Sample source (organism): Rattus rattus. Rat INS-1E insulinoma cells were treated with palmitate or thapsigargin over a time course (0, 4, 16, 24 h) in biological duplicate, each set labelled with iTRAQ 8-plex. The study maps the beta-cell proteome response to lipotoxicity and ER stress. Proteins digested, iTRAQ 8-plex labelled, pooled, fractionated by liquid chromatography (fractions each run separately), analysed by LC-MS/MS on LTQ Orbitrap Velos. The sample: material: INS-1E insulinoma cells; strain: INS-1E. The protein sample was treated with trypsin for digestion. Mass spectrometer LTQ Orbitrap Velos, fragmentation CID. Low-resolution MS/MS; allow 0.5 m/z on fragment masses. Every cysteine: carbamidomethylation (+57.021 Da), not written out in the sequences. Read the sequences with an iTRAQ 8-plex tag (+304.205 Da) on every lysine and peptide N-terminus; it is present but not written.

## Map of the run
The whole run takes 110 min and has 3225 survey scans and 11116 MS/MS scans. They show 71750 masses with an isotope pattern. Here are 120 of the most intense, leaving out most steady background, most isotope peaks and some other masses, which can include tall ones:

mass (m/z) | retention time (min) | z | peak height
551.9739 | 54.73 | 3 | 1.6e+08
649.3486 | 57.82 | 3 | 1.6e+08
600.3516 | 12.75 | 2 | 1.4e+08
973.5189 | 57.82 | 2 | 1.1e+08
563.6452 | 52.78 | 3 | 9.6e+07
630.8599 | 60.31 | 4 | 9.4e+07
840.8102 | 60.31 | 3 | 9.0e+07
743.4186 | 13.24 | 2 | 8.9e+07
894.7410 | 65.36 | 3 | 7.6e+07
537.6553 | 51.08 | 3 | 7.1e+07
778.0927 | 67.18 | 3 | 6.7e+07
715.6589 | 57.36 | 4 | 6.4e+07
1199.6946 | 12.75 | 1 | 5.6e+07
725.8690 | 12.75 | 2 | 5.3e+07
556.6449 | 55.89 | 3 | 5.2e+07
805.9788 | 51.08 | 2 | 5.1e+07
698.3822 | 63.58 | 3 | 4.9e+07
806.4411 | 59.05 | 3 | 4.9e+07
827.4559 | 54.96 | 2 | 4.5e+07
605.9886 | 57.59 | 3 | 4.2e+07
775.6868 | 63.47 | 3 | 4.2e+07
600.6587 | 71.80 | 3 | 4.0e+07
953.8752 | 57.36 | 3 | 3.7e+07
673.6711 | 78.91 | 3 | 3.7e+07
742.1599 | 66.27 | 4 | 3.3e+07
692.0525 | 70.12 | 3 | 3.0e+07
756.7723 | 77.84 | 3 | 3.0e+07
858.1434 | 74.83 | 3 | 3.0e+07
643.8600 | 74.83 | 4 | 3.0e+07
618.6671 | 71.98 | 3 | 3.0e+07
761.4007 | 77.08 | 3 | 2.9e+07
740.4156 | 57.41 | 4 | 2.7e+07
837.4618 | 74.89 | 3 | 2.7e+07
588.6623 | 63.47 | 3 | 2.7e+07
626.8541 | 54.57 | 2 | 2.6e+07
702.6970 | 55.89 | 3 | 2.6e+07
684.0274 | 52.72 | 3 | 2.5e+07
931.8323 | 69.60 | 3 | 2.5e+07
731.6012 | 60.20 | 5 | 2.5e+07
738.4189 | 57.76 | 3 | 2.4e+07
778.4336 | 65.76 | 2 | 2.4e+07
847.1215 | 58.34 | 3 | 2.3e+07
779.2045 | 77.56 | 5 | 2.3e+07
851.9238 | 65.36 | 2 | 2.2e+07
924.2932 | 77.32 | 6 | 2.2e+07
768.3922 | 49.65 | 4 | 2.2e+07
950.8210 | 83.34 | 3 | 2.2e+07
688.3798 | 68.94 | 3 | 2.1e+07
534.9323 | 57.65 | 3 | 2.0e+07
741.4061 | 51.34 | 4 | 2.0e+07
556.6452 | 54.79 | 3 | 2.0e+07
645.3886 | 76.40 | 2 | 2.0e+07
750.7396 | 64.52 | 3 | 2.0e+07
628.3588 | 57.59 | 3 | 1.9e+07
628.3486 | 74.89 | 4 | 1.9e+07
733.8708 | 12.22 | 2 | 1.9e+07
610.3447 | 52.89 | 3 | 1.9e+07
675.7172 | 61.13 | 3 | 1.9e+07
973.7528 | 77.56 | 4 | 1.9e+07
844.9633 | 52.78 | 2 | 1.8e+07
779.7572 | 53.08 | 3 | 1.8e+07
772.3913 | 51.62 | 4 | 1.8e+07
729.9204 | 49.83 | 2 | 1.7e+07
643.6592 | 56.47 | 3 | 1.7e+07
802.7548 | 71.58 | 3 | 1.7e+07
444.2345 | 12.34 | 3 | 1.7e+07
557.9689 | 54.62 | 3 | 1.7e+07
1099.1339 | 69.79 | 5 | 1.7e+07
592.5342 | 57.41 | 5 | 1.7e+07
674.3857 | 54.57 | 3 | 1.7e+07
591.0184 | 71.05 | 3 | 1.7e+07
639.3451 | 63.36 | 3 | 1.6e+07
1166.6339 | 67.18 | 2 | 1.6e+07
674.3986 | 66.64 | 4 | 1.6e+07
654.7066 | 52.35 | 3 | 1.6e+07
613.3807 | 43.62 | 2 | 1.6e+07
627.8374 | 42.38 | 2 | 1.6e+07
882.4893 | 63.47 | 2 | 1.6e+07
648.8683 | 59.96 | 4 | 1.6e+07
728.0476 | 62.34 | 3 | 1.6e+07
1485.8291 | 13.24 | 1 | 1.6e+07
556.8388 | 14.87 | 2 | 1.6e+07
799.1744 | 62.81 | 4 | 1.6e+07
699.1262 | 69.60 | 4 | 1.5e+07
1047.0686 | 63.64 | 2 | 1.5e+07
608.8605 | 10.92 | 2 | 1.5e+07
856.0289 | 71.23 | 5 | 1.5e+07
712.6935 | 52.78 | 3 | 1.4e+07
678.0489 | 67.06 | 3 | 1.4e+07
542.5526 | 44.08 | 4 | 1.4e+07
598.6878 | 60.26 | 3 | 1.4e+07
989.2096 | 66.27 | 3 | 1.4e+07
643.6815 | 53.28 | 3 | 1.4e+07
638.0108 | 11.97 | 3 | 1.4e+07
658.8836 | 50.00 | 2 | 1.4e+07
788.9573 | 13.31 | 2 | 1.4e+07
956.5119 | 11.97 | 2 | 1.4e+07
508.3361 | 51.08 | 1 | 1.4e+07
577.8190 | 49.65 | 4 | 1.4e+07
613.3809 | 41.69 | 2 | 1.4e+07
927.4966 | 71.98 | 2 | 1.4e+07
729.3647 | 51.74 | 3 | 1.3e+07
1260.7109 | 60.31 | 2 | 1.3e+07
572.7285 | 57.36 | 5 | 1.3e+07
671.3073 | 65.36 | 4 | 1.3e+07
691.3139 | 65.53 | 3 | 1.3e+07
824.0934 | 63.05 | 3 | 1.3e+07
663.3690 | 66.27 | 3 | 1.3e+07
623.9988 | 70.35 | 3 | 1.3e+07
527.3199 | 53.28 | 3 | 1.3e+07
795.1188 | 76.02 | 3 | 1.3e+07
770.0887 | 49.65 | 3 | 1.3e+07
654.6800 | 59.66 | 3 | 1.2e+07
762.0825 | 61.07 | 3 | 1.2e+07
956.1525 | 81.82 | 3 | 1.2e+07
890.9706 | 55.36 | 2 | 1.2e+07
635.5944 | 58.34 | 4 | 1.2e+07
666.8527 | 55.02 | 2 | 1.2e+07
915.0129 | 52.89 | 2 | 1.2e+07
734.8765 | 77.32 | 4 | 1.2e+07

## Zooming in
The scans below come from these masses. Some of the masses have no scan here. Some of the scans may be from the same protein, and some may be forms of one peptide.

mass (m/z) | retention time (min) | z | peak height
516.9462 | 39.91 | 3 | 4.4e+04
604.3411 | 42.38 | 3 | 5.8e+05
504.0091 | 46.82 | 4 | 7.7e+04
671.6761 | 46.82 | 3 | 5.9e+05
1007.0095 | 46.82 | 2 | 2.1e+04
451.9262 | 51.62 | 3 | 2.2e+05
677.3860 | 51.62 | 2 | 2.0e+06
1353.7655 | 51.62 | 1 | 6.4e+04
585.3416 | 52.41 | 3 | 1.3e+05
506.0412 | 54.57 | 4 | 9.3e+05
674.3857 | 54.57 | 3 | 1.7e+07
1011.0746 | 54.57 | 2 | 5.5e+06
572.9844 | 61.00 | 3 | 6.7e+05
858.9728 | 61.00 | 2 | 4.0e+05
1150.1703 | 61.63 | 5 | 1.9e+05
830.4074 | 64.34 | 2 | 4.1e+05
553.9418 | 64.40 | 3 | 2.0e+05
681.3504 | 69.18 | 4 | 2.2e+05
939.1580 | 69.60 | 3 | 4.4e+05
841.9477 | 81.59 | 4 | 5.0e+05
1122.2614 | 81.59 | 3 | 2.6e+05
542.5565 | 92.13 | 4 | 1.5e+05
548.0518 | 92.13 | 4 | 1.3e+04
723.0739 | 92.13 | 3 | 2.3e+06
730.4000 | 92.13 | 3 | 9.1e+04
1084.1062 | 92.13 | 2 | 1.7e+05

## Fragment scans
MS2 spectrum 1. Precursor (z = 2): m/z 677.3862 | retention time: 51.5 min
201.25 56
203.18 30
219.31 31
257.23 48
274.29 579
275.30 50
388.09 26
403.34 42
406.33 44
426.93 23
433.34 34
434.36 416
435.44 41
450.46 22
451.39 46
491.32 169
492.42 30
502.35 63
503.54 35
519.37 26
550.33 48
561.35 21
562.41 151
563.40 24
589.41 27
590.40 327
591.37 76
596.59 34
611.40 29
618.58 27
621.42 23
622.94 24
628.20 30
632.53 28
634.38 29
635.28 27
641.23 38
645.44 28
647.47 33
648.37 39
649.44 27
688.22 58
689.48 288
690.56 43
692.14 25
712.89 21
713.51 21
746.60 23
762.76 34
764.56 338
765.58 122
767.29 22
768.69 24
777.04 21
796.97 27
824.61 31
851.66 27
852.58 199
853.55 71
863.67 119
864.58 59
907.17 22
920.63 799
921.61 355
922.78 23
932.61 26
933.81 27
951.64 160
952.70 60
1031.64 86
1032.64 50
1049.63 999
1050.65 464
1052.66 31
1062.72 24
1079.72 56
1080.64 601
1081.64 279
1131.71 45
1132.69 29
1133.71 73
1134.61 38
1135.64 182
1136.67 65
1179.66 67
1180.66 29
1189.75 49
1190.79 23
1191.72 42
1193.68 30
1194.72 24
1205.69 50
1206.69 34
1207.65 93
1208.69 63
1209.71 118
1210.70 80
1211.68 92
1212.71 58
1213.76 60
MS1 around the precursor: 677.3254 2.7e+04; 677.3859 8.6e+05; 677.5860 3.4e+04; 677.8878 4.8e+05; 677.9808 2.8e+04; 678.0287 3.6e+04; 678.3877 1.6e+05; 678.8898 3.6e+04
What it could be:
- EGVVYVEVR	very strong
Fragment matches: y2-NH3 = 257.23 | y2 = 274.29 | y3 = 403.34 | a1 = 406.33 | b1 = 434.36 | b1 M+1 = 435.44 | b2 = 491.32 | b2 M+1 = 492.42 | y4 = 502.35 | a3 = 562.41 | b3 = 590.40 | b3 M+1 = 591.37 | y5-H2O = 647.47 | b4 = 689.48 | b4 M+1 = 690.56 | y6-H2O = 746.60 | y6 = 764.56 | y6 M+1 = 765.58 | a5 = 824.61 | b5 = 852.58 | b5 M+1 = 853.55 | y7 = 863.67 | y7 M+1 = 864.58 | y8 = 920.63 | y8 M+1 = 921.61 | b6 = 951.64 | b6 M+1 = 952.70 | b7-H2O = 1062.72 | b7 = 1080.64 | b7 M+1 = 1081.64 | b8 = 1179.66 | b8 M+1 = 1180.66

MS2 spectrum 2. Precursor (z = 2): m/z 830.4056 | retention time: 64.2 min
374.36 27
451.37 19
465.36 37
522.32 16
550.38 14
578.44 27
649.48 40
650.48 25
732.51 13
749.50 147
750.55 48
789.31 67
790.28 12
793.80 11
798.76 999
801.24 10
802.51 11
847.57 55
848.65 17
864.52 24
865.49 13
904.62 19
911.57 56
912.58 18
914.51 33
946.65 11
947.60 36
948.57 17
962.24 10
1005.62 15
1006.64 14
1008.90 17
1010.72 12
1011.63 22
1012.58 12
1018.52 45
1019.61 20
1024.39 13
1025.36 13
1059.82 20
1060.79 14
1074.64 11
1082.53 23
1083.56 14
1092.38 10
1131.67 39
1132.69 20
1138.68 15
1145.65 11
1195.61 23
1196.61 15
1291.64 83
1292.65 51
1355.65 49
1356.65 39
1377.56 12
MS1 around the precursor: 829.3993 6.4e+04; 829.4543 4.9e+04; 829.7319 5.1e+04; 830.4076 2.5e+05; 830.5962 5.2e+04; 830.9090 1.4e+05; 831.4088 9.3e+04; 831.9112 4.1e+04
What it could be:
- CLAM[Oxidation]DVQAFER	very strong
Fragment matches: y3 = 451.37 | b1 = 465.36 | b2 = 578.44 | b3 = 649.48 | y6 = 749.50 | y6 M+1 = 750.55 | y7-NH3 = 847.57 | y7-NH3 M+1 = 848.65 | y7 = 864.52 | y7 M+1 = 865.49 | b5 = 911.57 | b5 M+1 = 912.58 | y8 = 1011.63 | y8 M+1 = 1012.58 | y9 = 1082.53 | y9 M+1 = 1083.56 | b7 = 1138.68 | y10 = 1195.61 | y10 M+1 = 1196.61

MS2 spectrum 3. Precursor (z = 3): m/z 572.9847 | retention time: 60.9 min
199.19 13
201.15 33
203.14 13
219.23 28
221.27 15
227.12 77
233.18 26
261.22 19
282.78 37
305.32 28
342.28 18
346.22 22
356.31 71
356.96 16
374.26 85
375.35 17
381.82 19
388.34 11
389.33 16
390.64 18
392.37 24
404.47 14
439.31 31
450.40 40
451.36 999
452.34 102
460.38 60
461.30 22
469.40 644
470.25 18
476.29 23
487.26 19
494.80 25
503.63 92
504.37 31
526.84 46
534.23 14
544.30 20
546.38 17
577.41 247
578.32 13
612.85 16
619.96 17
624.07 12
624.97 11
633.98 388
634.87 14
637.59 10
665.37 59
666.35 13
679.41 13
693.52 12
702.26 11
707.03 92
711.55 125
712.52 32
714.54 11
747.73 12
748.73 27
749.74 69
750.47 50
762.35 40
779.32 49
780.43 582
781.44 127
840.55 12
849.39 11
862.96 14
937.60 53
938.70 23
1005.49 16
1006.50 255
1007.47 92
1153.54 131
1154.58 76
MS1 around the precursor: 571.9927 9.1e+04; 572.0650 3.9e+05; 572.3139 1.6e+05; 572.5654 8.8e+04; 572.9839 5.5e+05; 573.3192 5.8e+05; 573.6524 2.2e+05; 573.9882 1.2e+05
What it could be:
- SCLDPEFLK	very strong
Fragment matches: y2 2+ = 282.78 | y3 2+ = 356.31 | b1 = 392.37 | b5 2+ = 439.31 | y1 = 451.36 | y1 M+1 = 452.34 | y5-H2O 2+ = 460.38 | y5 2+ = 469.40 | b6-H2O 2+ = 494.80 | b6 2+ = 503.63 | y6 2+ = 526.84 | b7 2+ = 577.41 | b8 2+ = 633.98 | b3 = 665.37 | b3 M+1 = 666.35 | y3 = 711.55 | y3 M+1 = 712.52 | b4-H2O = 762.35 | b4 = 780.43 | b4 M+1 = 781.44 | y4 = 840.55 | y5 = 937.60 | y5 M+1 = 938.70 | b6 = 1006.50 | b6 M+1 = 1007.47 | b7 = 1153.54 | b7 M+1 = 1154.58

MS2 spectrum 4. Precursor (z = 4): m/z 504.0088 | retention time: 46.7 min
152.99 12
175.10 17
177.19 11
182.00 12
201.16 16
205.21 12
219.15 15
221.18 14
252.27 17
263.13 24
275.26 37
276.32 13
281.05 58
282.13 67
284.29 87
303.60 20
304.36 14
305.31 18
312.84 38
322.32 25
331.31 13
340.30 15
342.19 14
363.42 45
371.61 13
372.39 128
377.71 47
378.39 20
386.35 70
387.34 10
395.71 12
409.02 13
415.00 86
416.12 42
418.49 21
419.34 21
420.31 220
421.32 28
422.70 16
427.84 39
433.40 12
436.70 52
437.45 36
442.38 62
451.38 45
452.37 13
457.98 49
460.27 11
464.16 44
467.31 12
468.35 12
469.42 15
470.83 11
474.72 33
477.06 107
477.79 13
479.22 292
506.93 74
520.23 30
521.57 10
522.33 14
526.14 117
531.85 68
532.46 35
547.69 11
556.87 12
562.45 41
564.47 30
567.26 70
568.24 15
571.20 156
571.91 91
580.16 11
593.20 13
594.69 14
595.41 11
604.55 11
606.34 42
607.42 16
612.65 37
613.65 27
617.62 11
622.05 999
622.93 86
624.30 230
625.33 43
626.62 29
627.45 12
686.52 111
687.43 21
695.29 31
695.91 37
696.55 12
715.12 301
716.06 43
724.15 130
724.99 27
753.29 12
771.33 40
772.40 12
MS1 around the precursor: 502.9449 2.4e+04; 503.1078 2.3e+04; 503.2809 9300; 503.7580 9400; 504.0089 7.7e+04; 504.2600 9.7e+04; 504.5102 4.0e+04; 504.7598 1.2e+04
What it could be:
- DM[Oxidation]GFTEEEFKR	very strong
Fragment matches: b2 2+ = 284.29 | y7 3+ = 415.00 | b1 = 420.31 | b1 M+1 = 421.32 | y5 2+ = 506.93 | y10-H2O 3+ = 526.14 | b2 = 567.26 | b2 M+1 = 568.24 | y6 2+ = 571.20 | b3-H2O = 606.34 | y7 2+ = 622.05 | b3 = 624.30 | b3 M+1 = 625.33 | y8-H2O 2+ = 686.52 | y9-H2O 2+ = 715.12 | y9 2+ = 724.15 | b4 = 771.33 | b4 M+1 = 772.40

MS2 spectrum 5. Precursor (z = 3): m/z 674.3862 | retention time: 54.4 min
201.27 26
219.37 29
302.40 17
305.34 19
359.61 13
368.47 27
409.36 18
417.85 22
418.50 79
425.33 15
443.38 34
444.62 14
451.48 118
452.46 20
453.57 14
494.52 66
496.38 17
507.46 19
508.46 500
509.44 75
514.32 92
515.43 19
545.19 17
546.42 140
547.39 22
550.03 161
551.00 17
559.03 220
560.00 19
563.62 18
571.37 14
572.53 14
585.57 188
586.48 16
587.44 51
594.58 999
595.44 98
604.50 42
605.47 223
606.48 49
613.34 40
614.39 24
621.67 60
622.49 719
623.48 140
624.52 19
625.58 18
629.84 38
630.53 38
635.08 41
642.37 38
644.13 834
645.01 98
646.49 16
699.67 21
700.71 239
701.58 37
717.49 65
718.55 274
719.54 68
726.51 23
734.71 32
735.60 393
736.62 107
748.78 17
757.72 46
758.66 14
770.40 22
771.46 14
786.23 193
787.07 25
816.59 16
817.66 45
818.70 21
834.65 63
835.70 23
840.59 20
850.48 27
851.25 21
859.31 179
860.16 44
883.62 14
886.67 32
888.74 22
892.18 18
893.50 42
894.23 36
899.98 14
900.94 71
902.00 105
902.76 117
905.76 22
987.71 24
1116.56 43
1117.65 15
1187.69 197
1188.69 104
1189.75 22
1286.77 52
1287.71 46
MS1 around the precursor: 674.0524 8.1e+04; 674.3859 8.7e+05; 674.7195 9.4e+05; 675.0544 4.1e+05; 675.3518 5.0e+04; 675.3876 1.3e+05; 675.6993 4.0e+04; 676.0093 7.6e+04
What it could be:
- LQQPDTEAVLNGK	very strong
Fragment matches: y4 2+ = 368.47 | y5 2+ = 417.85 | y1 = 451.48 | y1 M+1 = 452.46 | b6 2+ = 494.52 | y2 = 508.46 | y2 M+1 = 509.44 | b2 = 546.42 | b2 M+1 = 547.39 | b7-H2O 2+ = 550.03 | b7 2+ = 559.03 | b8-H2O 2+ = 585.57 | b8 2+ = 594.58 | y3-H2O = 604.50 | y3-NH3 = 605.47 | y3-NH3 M+1 = 606.48 | y3 = 622.49 | y3 M+1 = 623.48 | b9 2+ = 644.13 | b10 2+ = 700.71 | y4-NH3 = 718.55 | y4-NH3 M+1 = 719.54 | y4 = 735.60 | y4 M+1 = 736.62 | b12 2+ = 786.23 | y5-NH3 = 817.66 | y5-NH3 M+1 = 818.70 | y5 = 834.65 | y5 M+1 = 835.70 | b5 = 886.67 | y6 = 905.76 | b6 = 987.71 | b8 = 1187.69 | b8 M+1 = 1188.69 | b9 = 1286.77 | b9 M+1 = 1287.71

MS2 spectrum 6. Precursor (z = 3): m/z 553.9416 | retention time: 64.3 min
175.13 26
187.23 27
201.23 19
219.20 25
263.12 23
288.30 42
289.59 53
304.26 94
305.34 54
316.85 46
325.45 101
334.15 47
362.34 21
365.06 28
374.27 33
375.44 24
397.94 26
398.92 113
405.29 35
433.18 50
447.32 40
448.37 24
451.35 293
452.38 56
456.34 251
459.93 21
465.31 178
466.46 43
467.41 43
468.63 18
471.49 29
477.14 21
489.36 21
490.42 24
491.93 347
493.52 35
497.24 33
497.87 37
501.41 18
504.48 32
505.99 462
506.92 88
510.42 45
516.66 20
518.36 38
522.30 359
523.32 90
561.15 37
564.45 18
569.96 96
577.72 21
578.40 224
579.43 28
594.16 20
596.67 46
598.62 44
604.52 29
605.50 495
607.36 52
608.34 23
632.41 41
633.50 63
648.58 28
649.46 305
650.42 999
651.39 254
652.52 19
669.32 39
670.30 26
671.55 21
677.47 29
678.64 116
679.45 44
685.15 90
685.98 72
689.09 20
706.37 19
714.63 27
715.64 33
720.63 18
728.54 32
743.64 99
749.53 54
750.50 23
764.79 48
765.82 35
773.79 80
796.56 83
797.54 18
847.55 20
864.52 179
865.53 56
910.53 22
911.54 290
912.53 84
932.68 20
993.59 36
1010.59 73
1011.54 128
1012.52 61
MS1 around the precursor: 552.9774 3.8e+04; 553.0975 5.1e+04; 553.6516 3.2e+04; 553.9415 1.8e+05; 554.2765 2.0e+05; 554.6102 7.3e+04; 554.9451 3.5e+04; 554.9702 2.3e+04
The same neutral mass as scan 2, at another charge and at about the same time. Recurring here: scan 2's b1, b2, b3, b5, y3, y6, y7 and y8.
What it could be:
- CLAM[Oxidation]DVQAFER	very strong
Fragment matches: y1 = 175.13 | y2 = 304.26 | b3 2+ or y5 2+ = 325.45 | b4 2+ = 398.92 | y3 = 451.35 | y3 M+1 = 452.38 | b5 2+ = 456.34 | b1 = 465.31 | b1 M+1 = 466.46 | b6 2+ = 505.99 | y4 = 522.30 | y4 M+1 = 523.32 | b7 2+ = 569.96 | b2 = 578.40 | b2 M+1 = 579.43 | b8 2+ = 605.50 | b3 = 649.46 | y5 = 650.42 | y5 M+1 = 651.39 | b10 2+ = 743.64 | y6 = 749.53 | y6 M+1 = 750.50 | b4 = 796.56 | b4 M+1 = 797.54 | y7 = 864.52 | y7 M+1 = 865.53 | b5 = 911.54 | b5 M+1 = 912.53 | b6 = 1010.59 | y8 = 1011.54 | y8 M+1 = 1012.52

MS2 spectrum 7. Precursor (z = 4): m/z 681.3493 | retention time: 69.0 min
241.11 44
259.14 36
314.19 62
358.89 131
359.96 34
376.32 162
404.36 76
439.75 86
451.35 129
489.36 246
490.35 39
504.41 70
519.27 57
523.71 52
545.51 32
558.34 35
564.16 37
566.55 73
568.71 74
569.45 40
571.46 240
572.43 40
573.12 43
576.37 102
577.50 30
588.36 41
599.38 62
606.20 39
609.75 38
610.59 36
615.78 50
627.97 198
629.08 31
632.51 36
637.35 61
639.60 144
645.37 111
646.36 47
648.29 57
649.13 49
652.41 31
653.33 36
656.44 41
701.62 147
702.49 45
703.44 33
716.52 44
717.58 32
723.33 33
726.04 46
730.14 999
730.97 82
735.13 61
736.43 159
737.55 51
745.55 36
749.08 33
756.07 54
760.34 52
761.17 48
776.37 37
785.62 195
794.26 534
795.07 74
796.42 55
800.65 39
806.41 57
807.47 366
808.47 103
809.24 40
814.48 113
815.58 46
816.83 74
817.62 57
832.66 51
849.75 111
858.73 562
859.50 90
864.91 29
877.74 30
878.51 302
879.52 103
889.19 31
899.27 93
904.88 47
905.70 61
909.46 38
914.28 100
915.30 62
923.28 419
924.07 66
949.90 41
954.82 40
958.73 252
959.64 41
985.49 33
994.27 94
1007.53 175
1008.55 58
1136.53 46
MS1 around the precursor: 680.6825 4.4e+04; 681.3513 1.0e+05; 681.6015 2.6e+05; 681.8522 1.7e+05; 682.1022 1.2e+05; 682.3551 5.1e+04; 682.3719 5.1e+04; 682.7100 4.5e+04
What it could be:
- ALSCAAEEQGM[Oxidation]LPEDLSGVIRR	very strong
Fragment matches: y2-NH3 = 314.19 | b1 = 376.32 | b6 2+ = 439.75 | b2 = 489.36 | b2 M+1 = 490.35 | b3-H2O = 558.34 | y10 2+ = 571.46 | b3 = 576.37 | b3 M+1 = 577.50 | y11 2+ = 627.97 | y17 3+ = 639.60 | y12 2+ = 701.62 | y13 2+ = 730.14 | b4 = 736.43 | b4 M+1 = 737.55 | y14 2+ = 794.26 | b5 = 807.47 | b5 M+1 = 808.47 | y15 2+ = 858.73 | b6 = 878.51 | b6 M+1 = 879.52 | y16 2+ = 923.28 | y17 2+ = 958.73 | y18 2+ = 994.27 | b7 = 1007.53 | b7 M+1 = 1008.55 | b8 = 1136.53

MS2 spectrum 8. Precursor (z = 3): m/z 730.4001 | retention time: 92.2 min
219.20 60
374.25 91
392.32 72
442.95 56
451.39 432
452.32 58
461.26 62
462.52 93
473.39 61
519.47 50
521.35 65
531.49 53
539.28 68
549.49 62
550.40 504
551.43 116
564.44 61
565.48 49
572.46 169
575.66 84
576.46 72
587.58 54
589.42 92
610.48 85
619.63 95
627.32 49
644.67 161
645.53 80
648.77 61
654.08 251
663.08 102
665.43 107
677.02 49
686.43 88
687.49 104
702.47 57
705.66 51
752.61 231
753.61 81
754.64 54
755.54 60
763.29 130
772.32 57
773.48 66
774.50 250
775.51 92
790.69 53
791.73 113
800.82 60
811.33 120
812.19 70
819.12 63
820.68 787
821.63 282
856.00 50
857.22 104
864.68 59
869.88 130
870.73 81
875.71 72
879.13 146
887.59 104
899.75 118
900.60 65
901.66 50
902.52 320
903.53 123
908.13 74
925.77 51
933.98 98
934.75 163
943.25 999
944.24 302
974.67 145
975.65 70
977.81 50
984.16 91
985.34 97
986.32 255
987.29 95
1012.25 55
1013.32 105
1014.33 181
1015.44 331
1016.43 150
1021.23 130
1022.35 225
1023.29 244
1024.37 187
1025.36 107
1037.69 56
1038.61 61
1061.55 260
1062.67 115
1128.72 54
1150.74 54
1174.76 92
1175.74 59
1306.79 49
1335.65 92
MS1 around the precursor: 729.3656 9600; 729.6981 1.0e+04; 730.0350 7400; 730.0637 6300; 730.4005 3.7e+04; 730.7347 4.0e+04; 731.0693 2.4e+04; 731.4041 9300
What it could be:
- SFFSEIISSISDVK + a sodium ion in place of a proton (+21.982 Da) (site open)	strong
Fragment matches: b1 = 392.32 | y1 = 451.39 | y1 M+1 = 452.32 | b2-H2O = 521.35 | y7 2+ = 531.49 | b2 = 539.28 | y2 = 550.40 | y2 M+1 = 551.43 | y9 2+ = 644.67 | b3 = 686.43 | y3 = 687.49 | y11 2+ = 752.61 | b4-H2O = 755.54 | b4 = 773.48 | y4 = 774.50 | y4 M+1 = 775.51 | b12 2+ = 820.68 | b13 2+ = 869.88 | y5 = 887.59 | y13 2+ = 899.75 | b5 = 902.52 | b5 M+1 = 903.53 | y6 = 974.67 | y6 M+1 = 975.65 | b6 = 1015.44 | b6 M+1 = 1016.43 | y7 = 1061.55 | y7 M+1 = 1062.67 | b7 = 1128.72 | y8 = 1174.76 | y8 M+1 = 1175.74

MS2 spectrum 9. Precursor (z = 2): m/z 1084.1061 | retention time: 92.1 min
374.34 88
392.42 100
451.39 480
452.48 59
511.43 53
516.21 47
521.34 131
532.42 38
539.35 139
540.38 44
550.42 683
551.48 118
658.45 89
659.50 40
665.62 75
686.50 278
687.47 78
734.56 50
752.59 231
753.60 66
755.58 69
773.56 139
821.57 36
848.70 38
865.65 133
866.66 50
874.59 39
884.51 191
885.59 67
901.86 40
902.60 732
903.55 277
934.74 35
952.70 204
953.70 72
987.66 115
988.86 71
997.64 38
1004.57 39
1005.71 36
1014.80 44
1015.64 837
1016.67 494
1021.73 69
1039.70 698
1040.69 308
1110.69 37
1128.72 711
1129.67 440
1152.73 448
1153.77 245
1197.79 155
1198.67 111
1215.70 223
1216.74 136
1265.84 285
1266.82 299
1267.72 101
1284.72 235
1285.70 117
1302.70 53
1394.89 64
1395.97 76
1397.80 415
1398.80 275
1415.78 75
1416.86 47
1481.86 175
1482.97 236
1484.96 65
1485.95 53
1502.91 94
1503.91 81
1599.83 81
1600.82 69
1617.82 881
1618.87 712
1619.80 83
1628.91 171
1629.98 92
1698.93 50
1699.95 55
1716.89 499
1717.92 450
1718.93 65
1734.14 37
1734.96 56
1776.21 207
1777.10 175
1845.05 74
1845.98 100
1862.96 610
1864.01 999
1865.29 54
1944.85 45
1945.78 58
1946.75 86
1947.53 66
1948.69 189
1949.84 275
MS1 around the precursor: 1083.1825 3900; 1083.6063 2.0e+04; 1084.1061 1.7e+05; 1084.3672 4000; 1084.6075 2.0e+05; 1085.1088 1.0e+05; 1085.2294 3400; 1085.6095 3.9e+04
Compared with scan 8, this peptide measures about 21.98 Da lighter. Shared peaks include that scan's b2, b3, b4, b5, b6, b7, y1 and y2. Shifted by that mass: scan 8's y3 to 665.62, y4 to 752.59, y5 to 865.65, y6 to 952.70, y7 to 1039.70.
What it could be:
- SFFSEIISSISDVK	very strong
Fragment matches: b1 = 392.42 | y1 = 451.39 | y1 M+1 = 452.48 | a2 = 511.43 | b2-H2O = 521.34 | y2-H2O = 532.42 | b2 = 539.35 | b2 M+1 = 540.38 | y2 = 550.42 | y2 M+1 = 551.48 | a3 = 658.45 | y3 = 665.62 | b3 = 686.50 | b3 M+1 = 687.47 | y4-H2O = 734.56 | y4 = 752.59 | y4 M+1 = 753.60 | b4-H2O = 755.58 | b4 = 773.56 | y5-NH3 = 848.70 | y5 = 865.65 | y5 M+1 = 866.66 | a5 = 874.59 | b5-H2O = 884.51 | b5-H2O M+1 = 885.59 | b5 = 902.60 | b5 M+1 = 903.55 | y6-H2O = 934.74 | y6 = 952.70 | y6 M+1 = 953.70 | a6 = 987.66 | b6-H2O = 997.64 | b6 = 1015.64 | b6 M+1 = 1016.67 | y7-H2O = 1021.73 | y7 = 1039.70 | y7 M+1 = 1040.69 | b7-H2O = 1110.69 | b7 = 1128.72 | b7 M+1 = 1129.67 | y8 = 1152.73 | y8 M+1 = 1153.77 | b8-H2O = 1197.79 | b8-H2O M+1 = 1198.67 | b8 = 1215.70 | b8 M+1 = 1216.74 | y9 = 1265.84 | b9-H2O = 1284.72 | b9-H2O M+1 = 1285.70 | b9 = 1302.70 | y10 = 1394.89 | b10-H2O = 1397.80 | b10-H2O M+1 = 1398.80 | b10 = 1415.78 | b10 M+1 = 1416.86 | y11 = 1481.86 | b11-H2O = 1484.96 | b11-H2O M+1 = 1485.95 | b11 = 1502.91 | b11 M+1 = 1503.91 | b12-H2O = 1599.83 | b12-H2O M+1 = 1600.82 | b12 = 1617.82 | b12 M+1 = 1618.87 | y12 = 1628.91 | y12 M+1 = 1629.98 | b13-H2O = 1698.93 | b13 = 1716.89 | b13 M+1 = 1717.92 | y13 = 1776.21 | y13 M+1 = 1777.10

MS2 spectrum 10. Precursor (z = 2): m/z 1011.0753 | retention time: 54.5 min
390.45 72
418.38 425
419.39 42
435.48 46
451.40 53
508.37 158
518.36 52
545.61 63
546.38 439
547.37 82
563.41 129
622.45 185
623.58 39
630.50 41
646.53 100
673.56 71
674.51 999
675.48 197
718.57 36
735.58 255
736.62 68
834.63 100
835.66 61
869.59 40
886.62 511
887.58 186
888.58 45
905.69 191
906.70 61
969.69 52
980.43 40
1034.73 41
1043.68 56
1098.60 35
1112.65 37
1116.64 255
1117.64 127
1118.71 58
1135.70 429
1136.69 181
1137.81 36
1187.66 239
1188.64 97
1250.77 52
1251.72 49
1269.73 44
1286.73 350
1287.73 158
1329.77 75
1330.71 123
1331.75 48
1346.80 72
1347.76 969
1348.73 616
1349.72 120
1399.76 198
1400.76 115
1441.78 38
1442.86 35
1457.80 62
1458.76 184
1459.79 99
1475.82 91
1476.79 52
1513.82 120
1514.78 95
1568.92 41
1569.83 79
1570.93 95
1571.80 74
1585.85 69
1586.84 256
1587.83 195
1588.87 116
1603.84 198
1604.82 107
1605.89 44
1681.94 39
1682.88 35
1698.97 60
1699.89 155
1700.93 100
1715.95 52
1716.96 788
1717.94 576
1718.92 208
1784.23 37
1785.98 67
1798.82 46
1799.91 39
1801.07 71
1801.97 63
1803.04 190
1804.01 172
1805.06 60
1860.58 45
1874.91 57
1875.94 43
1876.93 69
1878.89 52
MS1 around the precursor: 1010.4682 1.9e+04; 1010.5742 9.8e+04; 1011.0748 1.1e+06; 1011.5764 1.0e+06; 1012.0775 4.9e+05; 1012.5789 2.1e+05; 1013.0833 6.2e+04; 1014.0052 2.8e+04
Same neutral mass as scan 5, at another charge and at about the same time. Shared peaks include that scan's b8, b9, y1, y2, y3, y4, y5 and y6.
What it could be:
- LQQPDTEAVLNGK	very strong
Fragment matches: a1 = 390.45 | b1 = 418.38 | b1 M+1 = 419.39 | y1 = 451.40 | y2 = 508.37 | a2 = 518.36 | b2 = 546.38 | b2 M+1 = 547.37 | y3 = 622.45 | y3 M+1 = 623.58 | a3 = 646.53 | b3 = 674.51 | b3 M+1 = 675.48 | y4-NH3 = 718.57 | y4 = 735.58 | y4 M+1 = 736.62 | y5 = 834.63 | y5 M+1 = 835.66 | b5-NH3 = 869.59 | b5 = 886.62 | b5 M+1 = 887.58 | y6 = 905.69 | y6 M+1 = 906.70 | b6-H2O = 969.69 | y7 = 1034.73 | b7-H2O = 1098.60 | b7 = 1116.64 | b7 M+1 = 1117.64 | y8 = 1135.70 | y8 M+1 = 1136.69 | b8 = 1187.66 | b8 M+1 = 1188.64 | y9 = 1250.77 | y9 M+1 = 1251.72 | b9-NH3 = 1269.73 | b9 = 1286.73 | b9 M+1 = 1287.73 | y10-H2O = 1329.77 | y10-NH3 = 1330.71 | y10-NH3 M+1 = 1331.75 | y10 = 1347.76 | y10 M+1 = 1348.73 | b10 = 1399.76 | b10 M+1 = 1400.76 | y11-H2O = 1457.80 | y11-NH3 = 1458.76 | y11-NH3 M+1 = 1459.79 | y11 = 1475.82 | y11 M+1 = 1476.79 | b11 = 1513.82 | b11 M+1 = 1514.78 | b12 = 1570.93 | b12 M+1 = 1571.80 | y12-H2O = 1585.85 | y12-NH3 = 1586.84 | y12-NH3 M+1 = 1587.83 | y12 = 1603.84 | y12 M+1 = 1604.82

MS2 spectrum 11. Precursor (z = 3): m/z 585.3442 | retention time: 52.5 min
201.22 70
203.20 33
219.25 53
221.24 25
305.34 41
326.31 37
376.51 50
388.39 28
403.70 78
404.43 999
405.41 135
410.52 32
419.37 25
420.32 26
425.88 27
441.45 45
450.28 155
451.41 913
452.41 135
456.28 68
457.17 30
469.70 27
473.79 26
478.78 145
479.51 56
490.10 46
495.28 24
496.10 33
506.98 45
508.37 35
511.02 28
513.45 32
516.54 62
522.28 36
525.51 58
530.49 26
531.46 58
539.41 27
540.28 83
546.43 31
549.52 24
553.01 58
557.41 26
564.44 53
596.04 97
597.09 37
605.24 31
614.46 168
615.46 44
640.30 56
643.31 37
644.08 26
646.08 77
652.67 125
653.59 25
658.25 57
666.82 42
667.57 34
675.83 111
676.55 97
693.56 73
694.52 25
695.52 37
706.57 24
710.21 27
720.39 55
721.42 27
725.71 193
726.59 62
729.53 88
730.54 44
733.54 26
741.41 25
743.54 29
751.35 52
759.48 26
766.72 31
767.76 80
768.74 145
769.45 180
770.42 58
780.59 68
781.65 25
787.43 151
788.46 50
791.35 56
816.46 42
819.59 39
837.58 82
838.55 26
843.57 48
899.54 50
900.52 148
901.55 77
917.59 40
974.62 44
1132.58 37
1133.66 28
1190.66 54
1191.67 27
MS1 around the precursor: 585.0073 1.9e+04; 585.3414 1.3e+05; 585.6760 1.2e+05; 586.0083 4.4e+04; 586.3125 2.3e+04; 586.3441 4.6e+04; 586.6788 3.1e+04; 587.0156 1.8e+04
What it could be:
- VPLDSTGSELK	very strong
Fragment matches: b1 = 404.43 | b1 M+1 = 405.41 | y5 2+ = 419.37 | b6-H2O 2+ = 450.28 | y1 = 451.41 | y1 M+1 = 452.41 | b7-H2O 2+ = 478.78 | y2-H2O = 546.43 | y2 = 564.44 | b9 2+ = 596.04 | b3 = 614.46 | b3 M+1 = 615.46 | b10 2+ = 652.67 | y10 2+ = 675.83 | y3 = 693.56 | y3 M+1 = 694.52 | b4 = 729.53 | b4 M+1 = 730.54 | y4 = 780.59 | y4 M+1 = 781.65 | b5 = 816.46 | y5 = 837.58 | y5 M+1 = 838.55 | b6 = 917.59 | b7 = 974.62 | b9 = 1190.66 | b9 M+1 = 1191.67

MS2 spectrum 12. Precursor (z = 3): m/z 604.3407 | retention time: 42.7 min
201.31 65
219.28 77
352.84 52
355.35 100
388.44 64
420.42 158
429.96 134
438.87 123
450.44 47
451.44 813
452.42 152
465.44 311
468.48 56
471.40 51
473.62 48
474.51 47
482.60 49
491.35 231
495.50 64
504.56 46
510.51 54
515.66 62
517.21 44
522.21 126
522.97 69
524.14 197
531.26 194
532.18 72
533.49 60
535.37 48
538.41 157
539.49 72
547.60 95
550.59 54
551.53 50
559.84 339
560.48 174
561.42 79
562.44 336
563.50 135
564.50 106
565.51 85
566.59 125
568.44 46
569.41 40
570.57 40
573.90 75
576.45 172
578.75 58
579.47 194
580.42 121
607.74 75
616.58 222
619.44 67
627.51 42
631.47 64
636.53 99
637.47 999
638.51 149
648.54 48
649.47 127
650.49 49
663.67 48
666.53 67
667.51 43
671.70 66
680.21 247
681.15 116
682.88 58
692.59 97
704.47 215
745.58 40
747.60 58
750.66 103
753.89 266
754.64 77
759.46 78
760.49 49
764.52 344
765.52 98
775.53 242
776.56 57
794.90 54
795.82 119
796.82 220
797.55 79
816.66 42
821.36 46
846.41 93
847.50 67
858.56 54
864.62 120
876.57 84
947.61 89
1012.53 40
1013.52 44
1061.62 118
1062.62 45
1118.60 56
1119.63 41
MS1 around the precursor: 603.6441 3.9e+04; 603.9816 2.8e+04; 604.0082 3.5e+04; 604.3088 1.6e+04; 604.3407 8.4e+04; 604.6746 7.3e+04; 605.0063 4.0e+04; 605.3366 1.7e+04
What it could be:
- DANVATANLGEK	very strong
Fragment matches: b1 = 420.42 | b6-H2O 2+ = 429.96 | b6 2+ = 438.87 | y1 = 451.44 | y1 M+1 = 452.42 | b7-H2O 2+ = 465.44 | y6 2+ = 468.48 | b2 = 491.35 | b8 2+ = 531.26 | y2-H2O = 562.44 | y2-H2O M+1 = 563.50 | y2 = 580.42 | b10 2+ = 616.58 | y3-H2O = 619.44 | y3 = 637.47 | y3 M+1 = 638.51 | b4 = 704.47 | y4 = 750.66 | b5 = 775.53 | b5 M+1 = 776.56 | b6-H2O = 858.56 | y5 = 864.62 | b6 = 876.57 | b7 = 947.61 | b8 = 1061.62 | b8 M+1 = 1062.62

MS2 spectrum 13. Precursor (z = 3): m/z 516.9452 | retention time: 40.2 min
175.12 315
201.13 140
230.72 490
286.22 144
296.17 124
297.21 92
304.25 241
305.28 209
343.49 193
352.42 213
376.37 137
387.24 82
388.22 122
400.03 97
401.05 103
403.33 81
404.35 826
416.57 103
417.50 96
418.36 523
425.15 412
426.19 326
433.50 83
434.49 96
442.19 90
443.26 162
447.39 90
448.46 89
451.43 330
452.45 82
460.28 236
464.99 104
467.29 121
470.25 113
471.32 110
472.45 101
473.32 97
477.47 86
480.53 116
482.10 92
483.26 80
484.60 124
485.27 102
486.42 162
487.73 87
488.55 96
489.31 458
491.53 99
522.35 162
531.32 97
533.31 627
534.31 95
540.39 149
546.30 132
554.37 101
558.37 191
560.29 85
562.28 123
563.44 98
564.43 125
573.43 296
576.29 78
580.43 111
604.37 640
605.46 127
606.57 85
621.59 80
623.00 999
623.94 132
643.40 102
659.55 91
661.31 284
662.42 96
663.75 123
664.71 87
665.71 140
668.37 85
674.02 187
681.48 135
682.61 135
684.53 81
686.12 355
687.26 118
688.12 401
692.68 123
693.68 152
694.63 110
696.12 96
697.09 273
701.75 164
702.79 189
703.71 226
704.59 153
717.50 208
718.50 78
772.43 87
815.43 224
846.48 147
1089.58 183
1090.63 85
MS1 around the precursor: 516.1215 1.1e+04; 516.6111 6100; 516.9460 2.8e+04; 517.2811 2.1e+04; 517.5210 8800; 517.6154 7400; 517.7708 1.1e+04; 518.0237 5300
What it could be:
- VEALEQDRER	very strong
Fragment matches: y1 = 175.12 | y3 2+ = 230.72 | y2-H2O = 286.22 | y2 = 304.25 | y5 2+ = 352.42 | a1 = 376.37 | b1 = 404.35 | y3-NH3 = 443.26 | y3 = 460.28 | b2 = 533.31 | b2 M+1 = 534.31 | y9 2+ = 573.43 | a3 = 576.29 | b3 = 604.37 | b3 M+1 = 605.46 | b9 2+ = 688.12 | b4 = 717.50 | b4 M+1 = 718.50 | b5 = 846.48 | b7 = 1089.58 | b7 M+1 = 1090.63

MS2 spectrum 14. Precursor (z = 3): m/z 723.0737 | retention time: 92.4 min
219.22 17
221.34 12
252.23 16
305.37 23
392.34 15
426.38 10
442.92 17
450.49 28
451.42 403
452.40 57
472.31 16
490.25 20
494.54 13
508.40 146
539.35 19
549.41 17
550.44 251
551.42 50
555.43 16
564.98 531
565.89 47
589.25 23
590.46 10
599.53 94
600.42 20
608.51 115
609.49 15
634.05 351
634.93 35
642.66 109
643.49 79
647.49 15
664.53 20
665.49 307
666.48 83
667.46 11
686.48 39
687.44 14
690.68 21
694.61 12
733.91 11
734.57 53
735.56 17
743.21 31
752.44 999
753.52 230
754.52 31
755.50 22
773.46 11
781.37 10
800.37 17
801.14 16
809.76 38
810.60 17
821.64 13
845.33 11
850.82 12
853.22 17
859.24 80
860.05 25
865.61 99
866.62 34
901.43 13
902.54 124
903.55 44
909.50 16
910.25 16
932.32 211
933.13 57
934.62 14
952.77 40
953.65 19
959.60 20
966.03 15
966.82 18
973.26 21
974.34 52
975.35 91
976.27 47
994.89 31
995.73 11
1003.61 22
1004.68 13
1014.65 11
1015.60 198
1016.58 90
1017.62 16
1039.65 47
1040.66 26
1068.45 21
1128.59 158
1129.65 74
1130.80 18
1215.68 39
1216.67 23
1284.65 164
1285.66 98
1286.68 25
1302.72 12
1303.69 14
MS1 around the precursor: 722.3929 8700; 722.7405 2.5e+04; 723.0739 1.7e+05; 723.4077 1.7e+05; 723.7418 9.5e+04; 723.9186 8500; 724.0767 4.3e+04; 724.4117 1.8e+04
The same neutral mass as scan 9, in a different charge state and at about the same time. The peaks in common include that scan's b8, y1, y2, y3, y4, y5, y6 and y7.
What it could be:
- SFFSEIISSISDVK	very strong
Fragment matches: y1 = 451.42 | y1 M+1 = 452.40 | b6 2+ = 508.40 | y2 = 550.44 | y2 M+1 = 551.42 | b7 2+ = 564.98 | b8-H2O 2+ = 599.53 | b8 2+ = 608.51 | y3 = 665.49 | y3 M+1 = 666.48 | b3 = 686.48 | b3 M+1 = 687.44 | y4-H2O = 734.57 | y4-H2O M+1 = 735.56 | y4 = 752.44 | y4 M+1 = 753.52 | b13 2+ = 859.24 | y5 = 865.61 | y5 M+1 = 866.62 | b5 = 902.54 | b5 M+1 = 903.55 | y6 = 952.77 | y6 M+1 = 953.65 | b6 = 1015.60 | b6 M+1 = 1016.58 | y7 = 1039.65 | y7 M+1 = 1040.66 | b7 = 1128.59 | b7 M+1 = 1129.65 | b8 = 1215.68 | b8 M+1 = 1216.67 | b9-H2O = 1284.65 | b9-H2O M+1 = 1285.66

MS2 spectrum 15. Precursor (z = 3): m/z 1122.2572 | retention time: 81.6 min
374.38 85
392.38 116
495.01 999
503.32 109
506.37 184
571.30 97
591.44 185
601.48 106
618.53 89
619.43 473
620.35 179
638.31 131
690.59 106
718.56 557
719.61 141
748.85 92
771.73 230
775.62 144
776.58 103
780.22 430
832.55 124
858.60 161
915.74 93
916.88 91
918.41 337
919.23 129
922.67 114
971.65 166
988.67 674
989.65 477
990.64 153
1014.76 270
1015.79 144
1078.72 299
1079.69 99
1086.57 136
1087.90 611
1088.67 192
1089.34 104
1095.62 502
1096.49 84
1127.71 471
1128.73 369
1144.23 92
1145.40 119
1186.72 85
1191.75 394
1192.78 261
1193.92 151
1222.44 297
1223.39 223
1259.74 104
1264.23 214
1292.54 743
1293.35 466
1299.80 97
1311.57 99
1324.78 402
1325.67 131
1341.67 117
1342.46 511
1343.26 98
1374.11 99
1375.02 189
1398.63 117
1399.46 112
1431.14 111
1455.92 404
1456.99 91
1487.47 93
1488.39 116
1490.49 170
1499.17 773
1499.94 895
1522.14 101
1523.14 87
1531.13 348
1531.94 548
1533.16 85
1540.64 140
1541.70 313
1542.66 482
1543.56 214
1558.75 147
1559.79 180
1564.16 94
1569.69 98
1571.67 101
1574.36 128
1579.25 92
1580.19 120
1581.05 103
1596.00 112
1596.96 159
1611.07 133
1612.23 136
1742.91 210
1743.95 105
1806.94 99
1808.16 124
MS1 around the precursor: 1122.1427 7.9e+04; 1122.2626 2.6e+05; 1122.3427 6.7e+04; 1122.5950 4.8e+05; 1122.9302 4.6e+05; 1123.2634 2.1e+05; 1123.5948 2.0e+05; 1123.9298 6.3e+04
What it could be:
- SNLVGM[Oxidation]GVIPLEYLPGETADSLGLTGRER	very strong
Fragment matches: b1 = 392.38 | y9 2+ = 495.01 | b2 = 506.37 | a3 = 591.44 | b3-H2O or y5-NH3 = 601.48 | y5 = 618.53 | b3 = 619.43 | b3 M+1 = 620.35 | a4 = 690.59 | b4 = 718.56 | b4 M+1 = 719.61 | b5 = 775.62 | y15 2+ = 780.22 | y17 2+ = 918.41 | b6 = 922.67 | y9-NH3 = 971.65 | y9 = 988.67 | y9 M+1 = 989.65 | b8 = 1078.72 | b8 M+1 = 1079.69 | y20 2+ = 1087.90 | y21 2+ = 1144.23 | b9 = 1191.75 | b9 M+1 = 1192.78 | y23 2+ = 1222.44 | y26 2+ or b24 2+ = 1374.11 | y28 2+ = 1487.47 | b27 2+ or b12 = 1531.13 | y15 = 1558.75 | b28 2+ = 1596.00

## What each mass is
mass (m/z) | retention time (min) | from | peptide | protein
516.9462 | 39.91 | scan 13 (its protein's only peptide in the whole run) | VEALEQDRER | Tbc1d2 (rests on one peptide)
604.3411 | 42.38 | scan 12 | DANVATANLGEK | Chgb
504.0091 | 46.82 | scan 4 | DM[Oxidation]GFTEEEFKR | Ada
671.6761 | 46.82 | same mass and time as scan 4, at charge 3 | DM[Oxidation]GFTEEEFKR | Ada
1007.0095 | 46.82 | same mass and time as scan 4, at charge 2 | DM[Oxidation]GFTEEEFKR | Ada
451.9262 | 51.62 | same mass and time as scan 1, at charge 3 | EGVVYVEVR | Ada
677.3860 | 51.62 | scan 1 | EGVVYVEVR | Ada
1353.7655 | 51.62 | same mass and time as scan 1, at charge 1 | EGVVYVEVR | Ada
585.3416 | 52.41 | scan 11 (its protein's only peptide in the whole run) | VPLDSTGSELK | Ubfd1 (rests on one peptide)
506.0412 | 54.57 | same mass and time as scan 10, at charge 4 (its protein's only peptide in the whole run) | LQQPDTEAVLNGK | Clns1a (rests on one peptide)
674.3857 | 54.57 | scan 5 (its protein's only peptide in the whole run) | LQQPDTEAVLNGK | Clns1a (rests on one peptide)
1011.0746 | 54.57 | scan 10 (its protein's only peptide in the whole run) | LQQPDTEAVLNGK | Clns1a (rests on one peptide)
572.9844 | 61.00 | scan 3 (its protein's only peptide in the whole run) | SCLDPEFLK | Arhgef17 (rests on one peptide)
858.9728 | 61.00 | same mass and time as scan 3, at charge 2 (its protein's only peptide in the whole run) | SCLDPEFLK | Arhgef17 (rests on one peptide)
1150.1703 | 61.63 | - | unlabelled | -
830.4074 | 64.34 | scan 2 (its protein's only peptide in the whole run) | CLAM[Oxidation]DVQAFER | Prkar2b (rests on one peptide)
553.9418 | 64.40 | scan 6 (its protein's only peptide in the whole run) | CLAM[Oxidation]DVQAFER | Prkar2b (rests on one peptide)
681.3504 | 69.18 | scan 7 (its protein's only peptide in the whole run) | ALSCAAEEQGM[Oxidation]LPEDLSGVIRR | Gnai2 (rests on one peptide)
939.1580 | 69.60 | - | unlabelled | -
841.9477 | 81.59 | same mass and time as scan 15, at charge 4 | SNLVGM[Oxidation]GVIPLEYLPGETADSLGLTGRER | Aco1
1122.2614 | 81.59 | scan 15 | SNLVGM[Oxidation]GVIPLEYLPGETADSLGLTGRER | Aco1
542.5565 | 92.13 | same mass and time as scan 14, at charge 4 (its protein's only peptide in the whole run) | SFFSEIISSISDVK | Ppp2r2a (or a close relative) (rests on one peptide)
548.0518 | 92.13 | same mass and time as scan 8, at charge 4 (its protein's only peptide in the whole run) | SFFSEIISSISDVK plus a sodium ion in place of a proton (+21.982 Da), site not determined | Ppp2r2a (or a close relative) (rests on one peptide)
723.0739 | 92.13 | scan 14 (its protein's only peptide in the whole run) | SFFSEIISSISDVK | Ppp2r2a (or a close relative) (rests on one peptide)
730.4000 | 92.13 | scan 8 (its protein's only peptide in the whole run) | SFFSEIISSISDVK plus a sodium ion in place of a proton (+21.982 Da), site not determined | Ppp2r2a (or a close relative) (rests on one peptide)
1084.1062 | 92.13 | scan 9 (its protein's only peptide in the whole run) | SFFSEIISSISDVK | Ppp2r2a (or a close relative) (rests on one peptide)

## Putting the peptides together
- Scans 1 and 4: 2 peptides of Adenosine deaminase (Ada, Q920P6, Rattus norvegicus). These scans cover residues 93-101 and 314-324 of its 352 residues.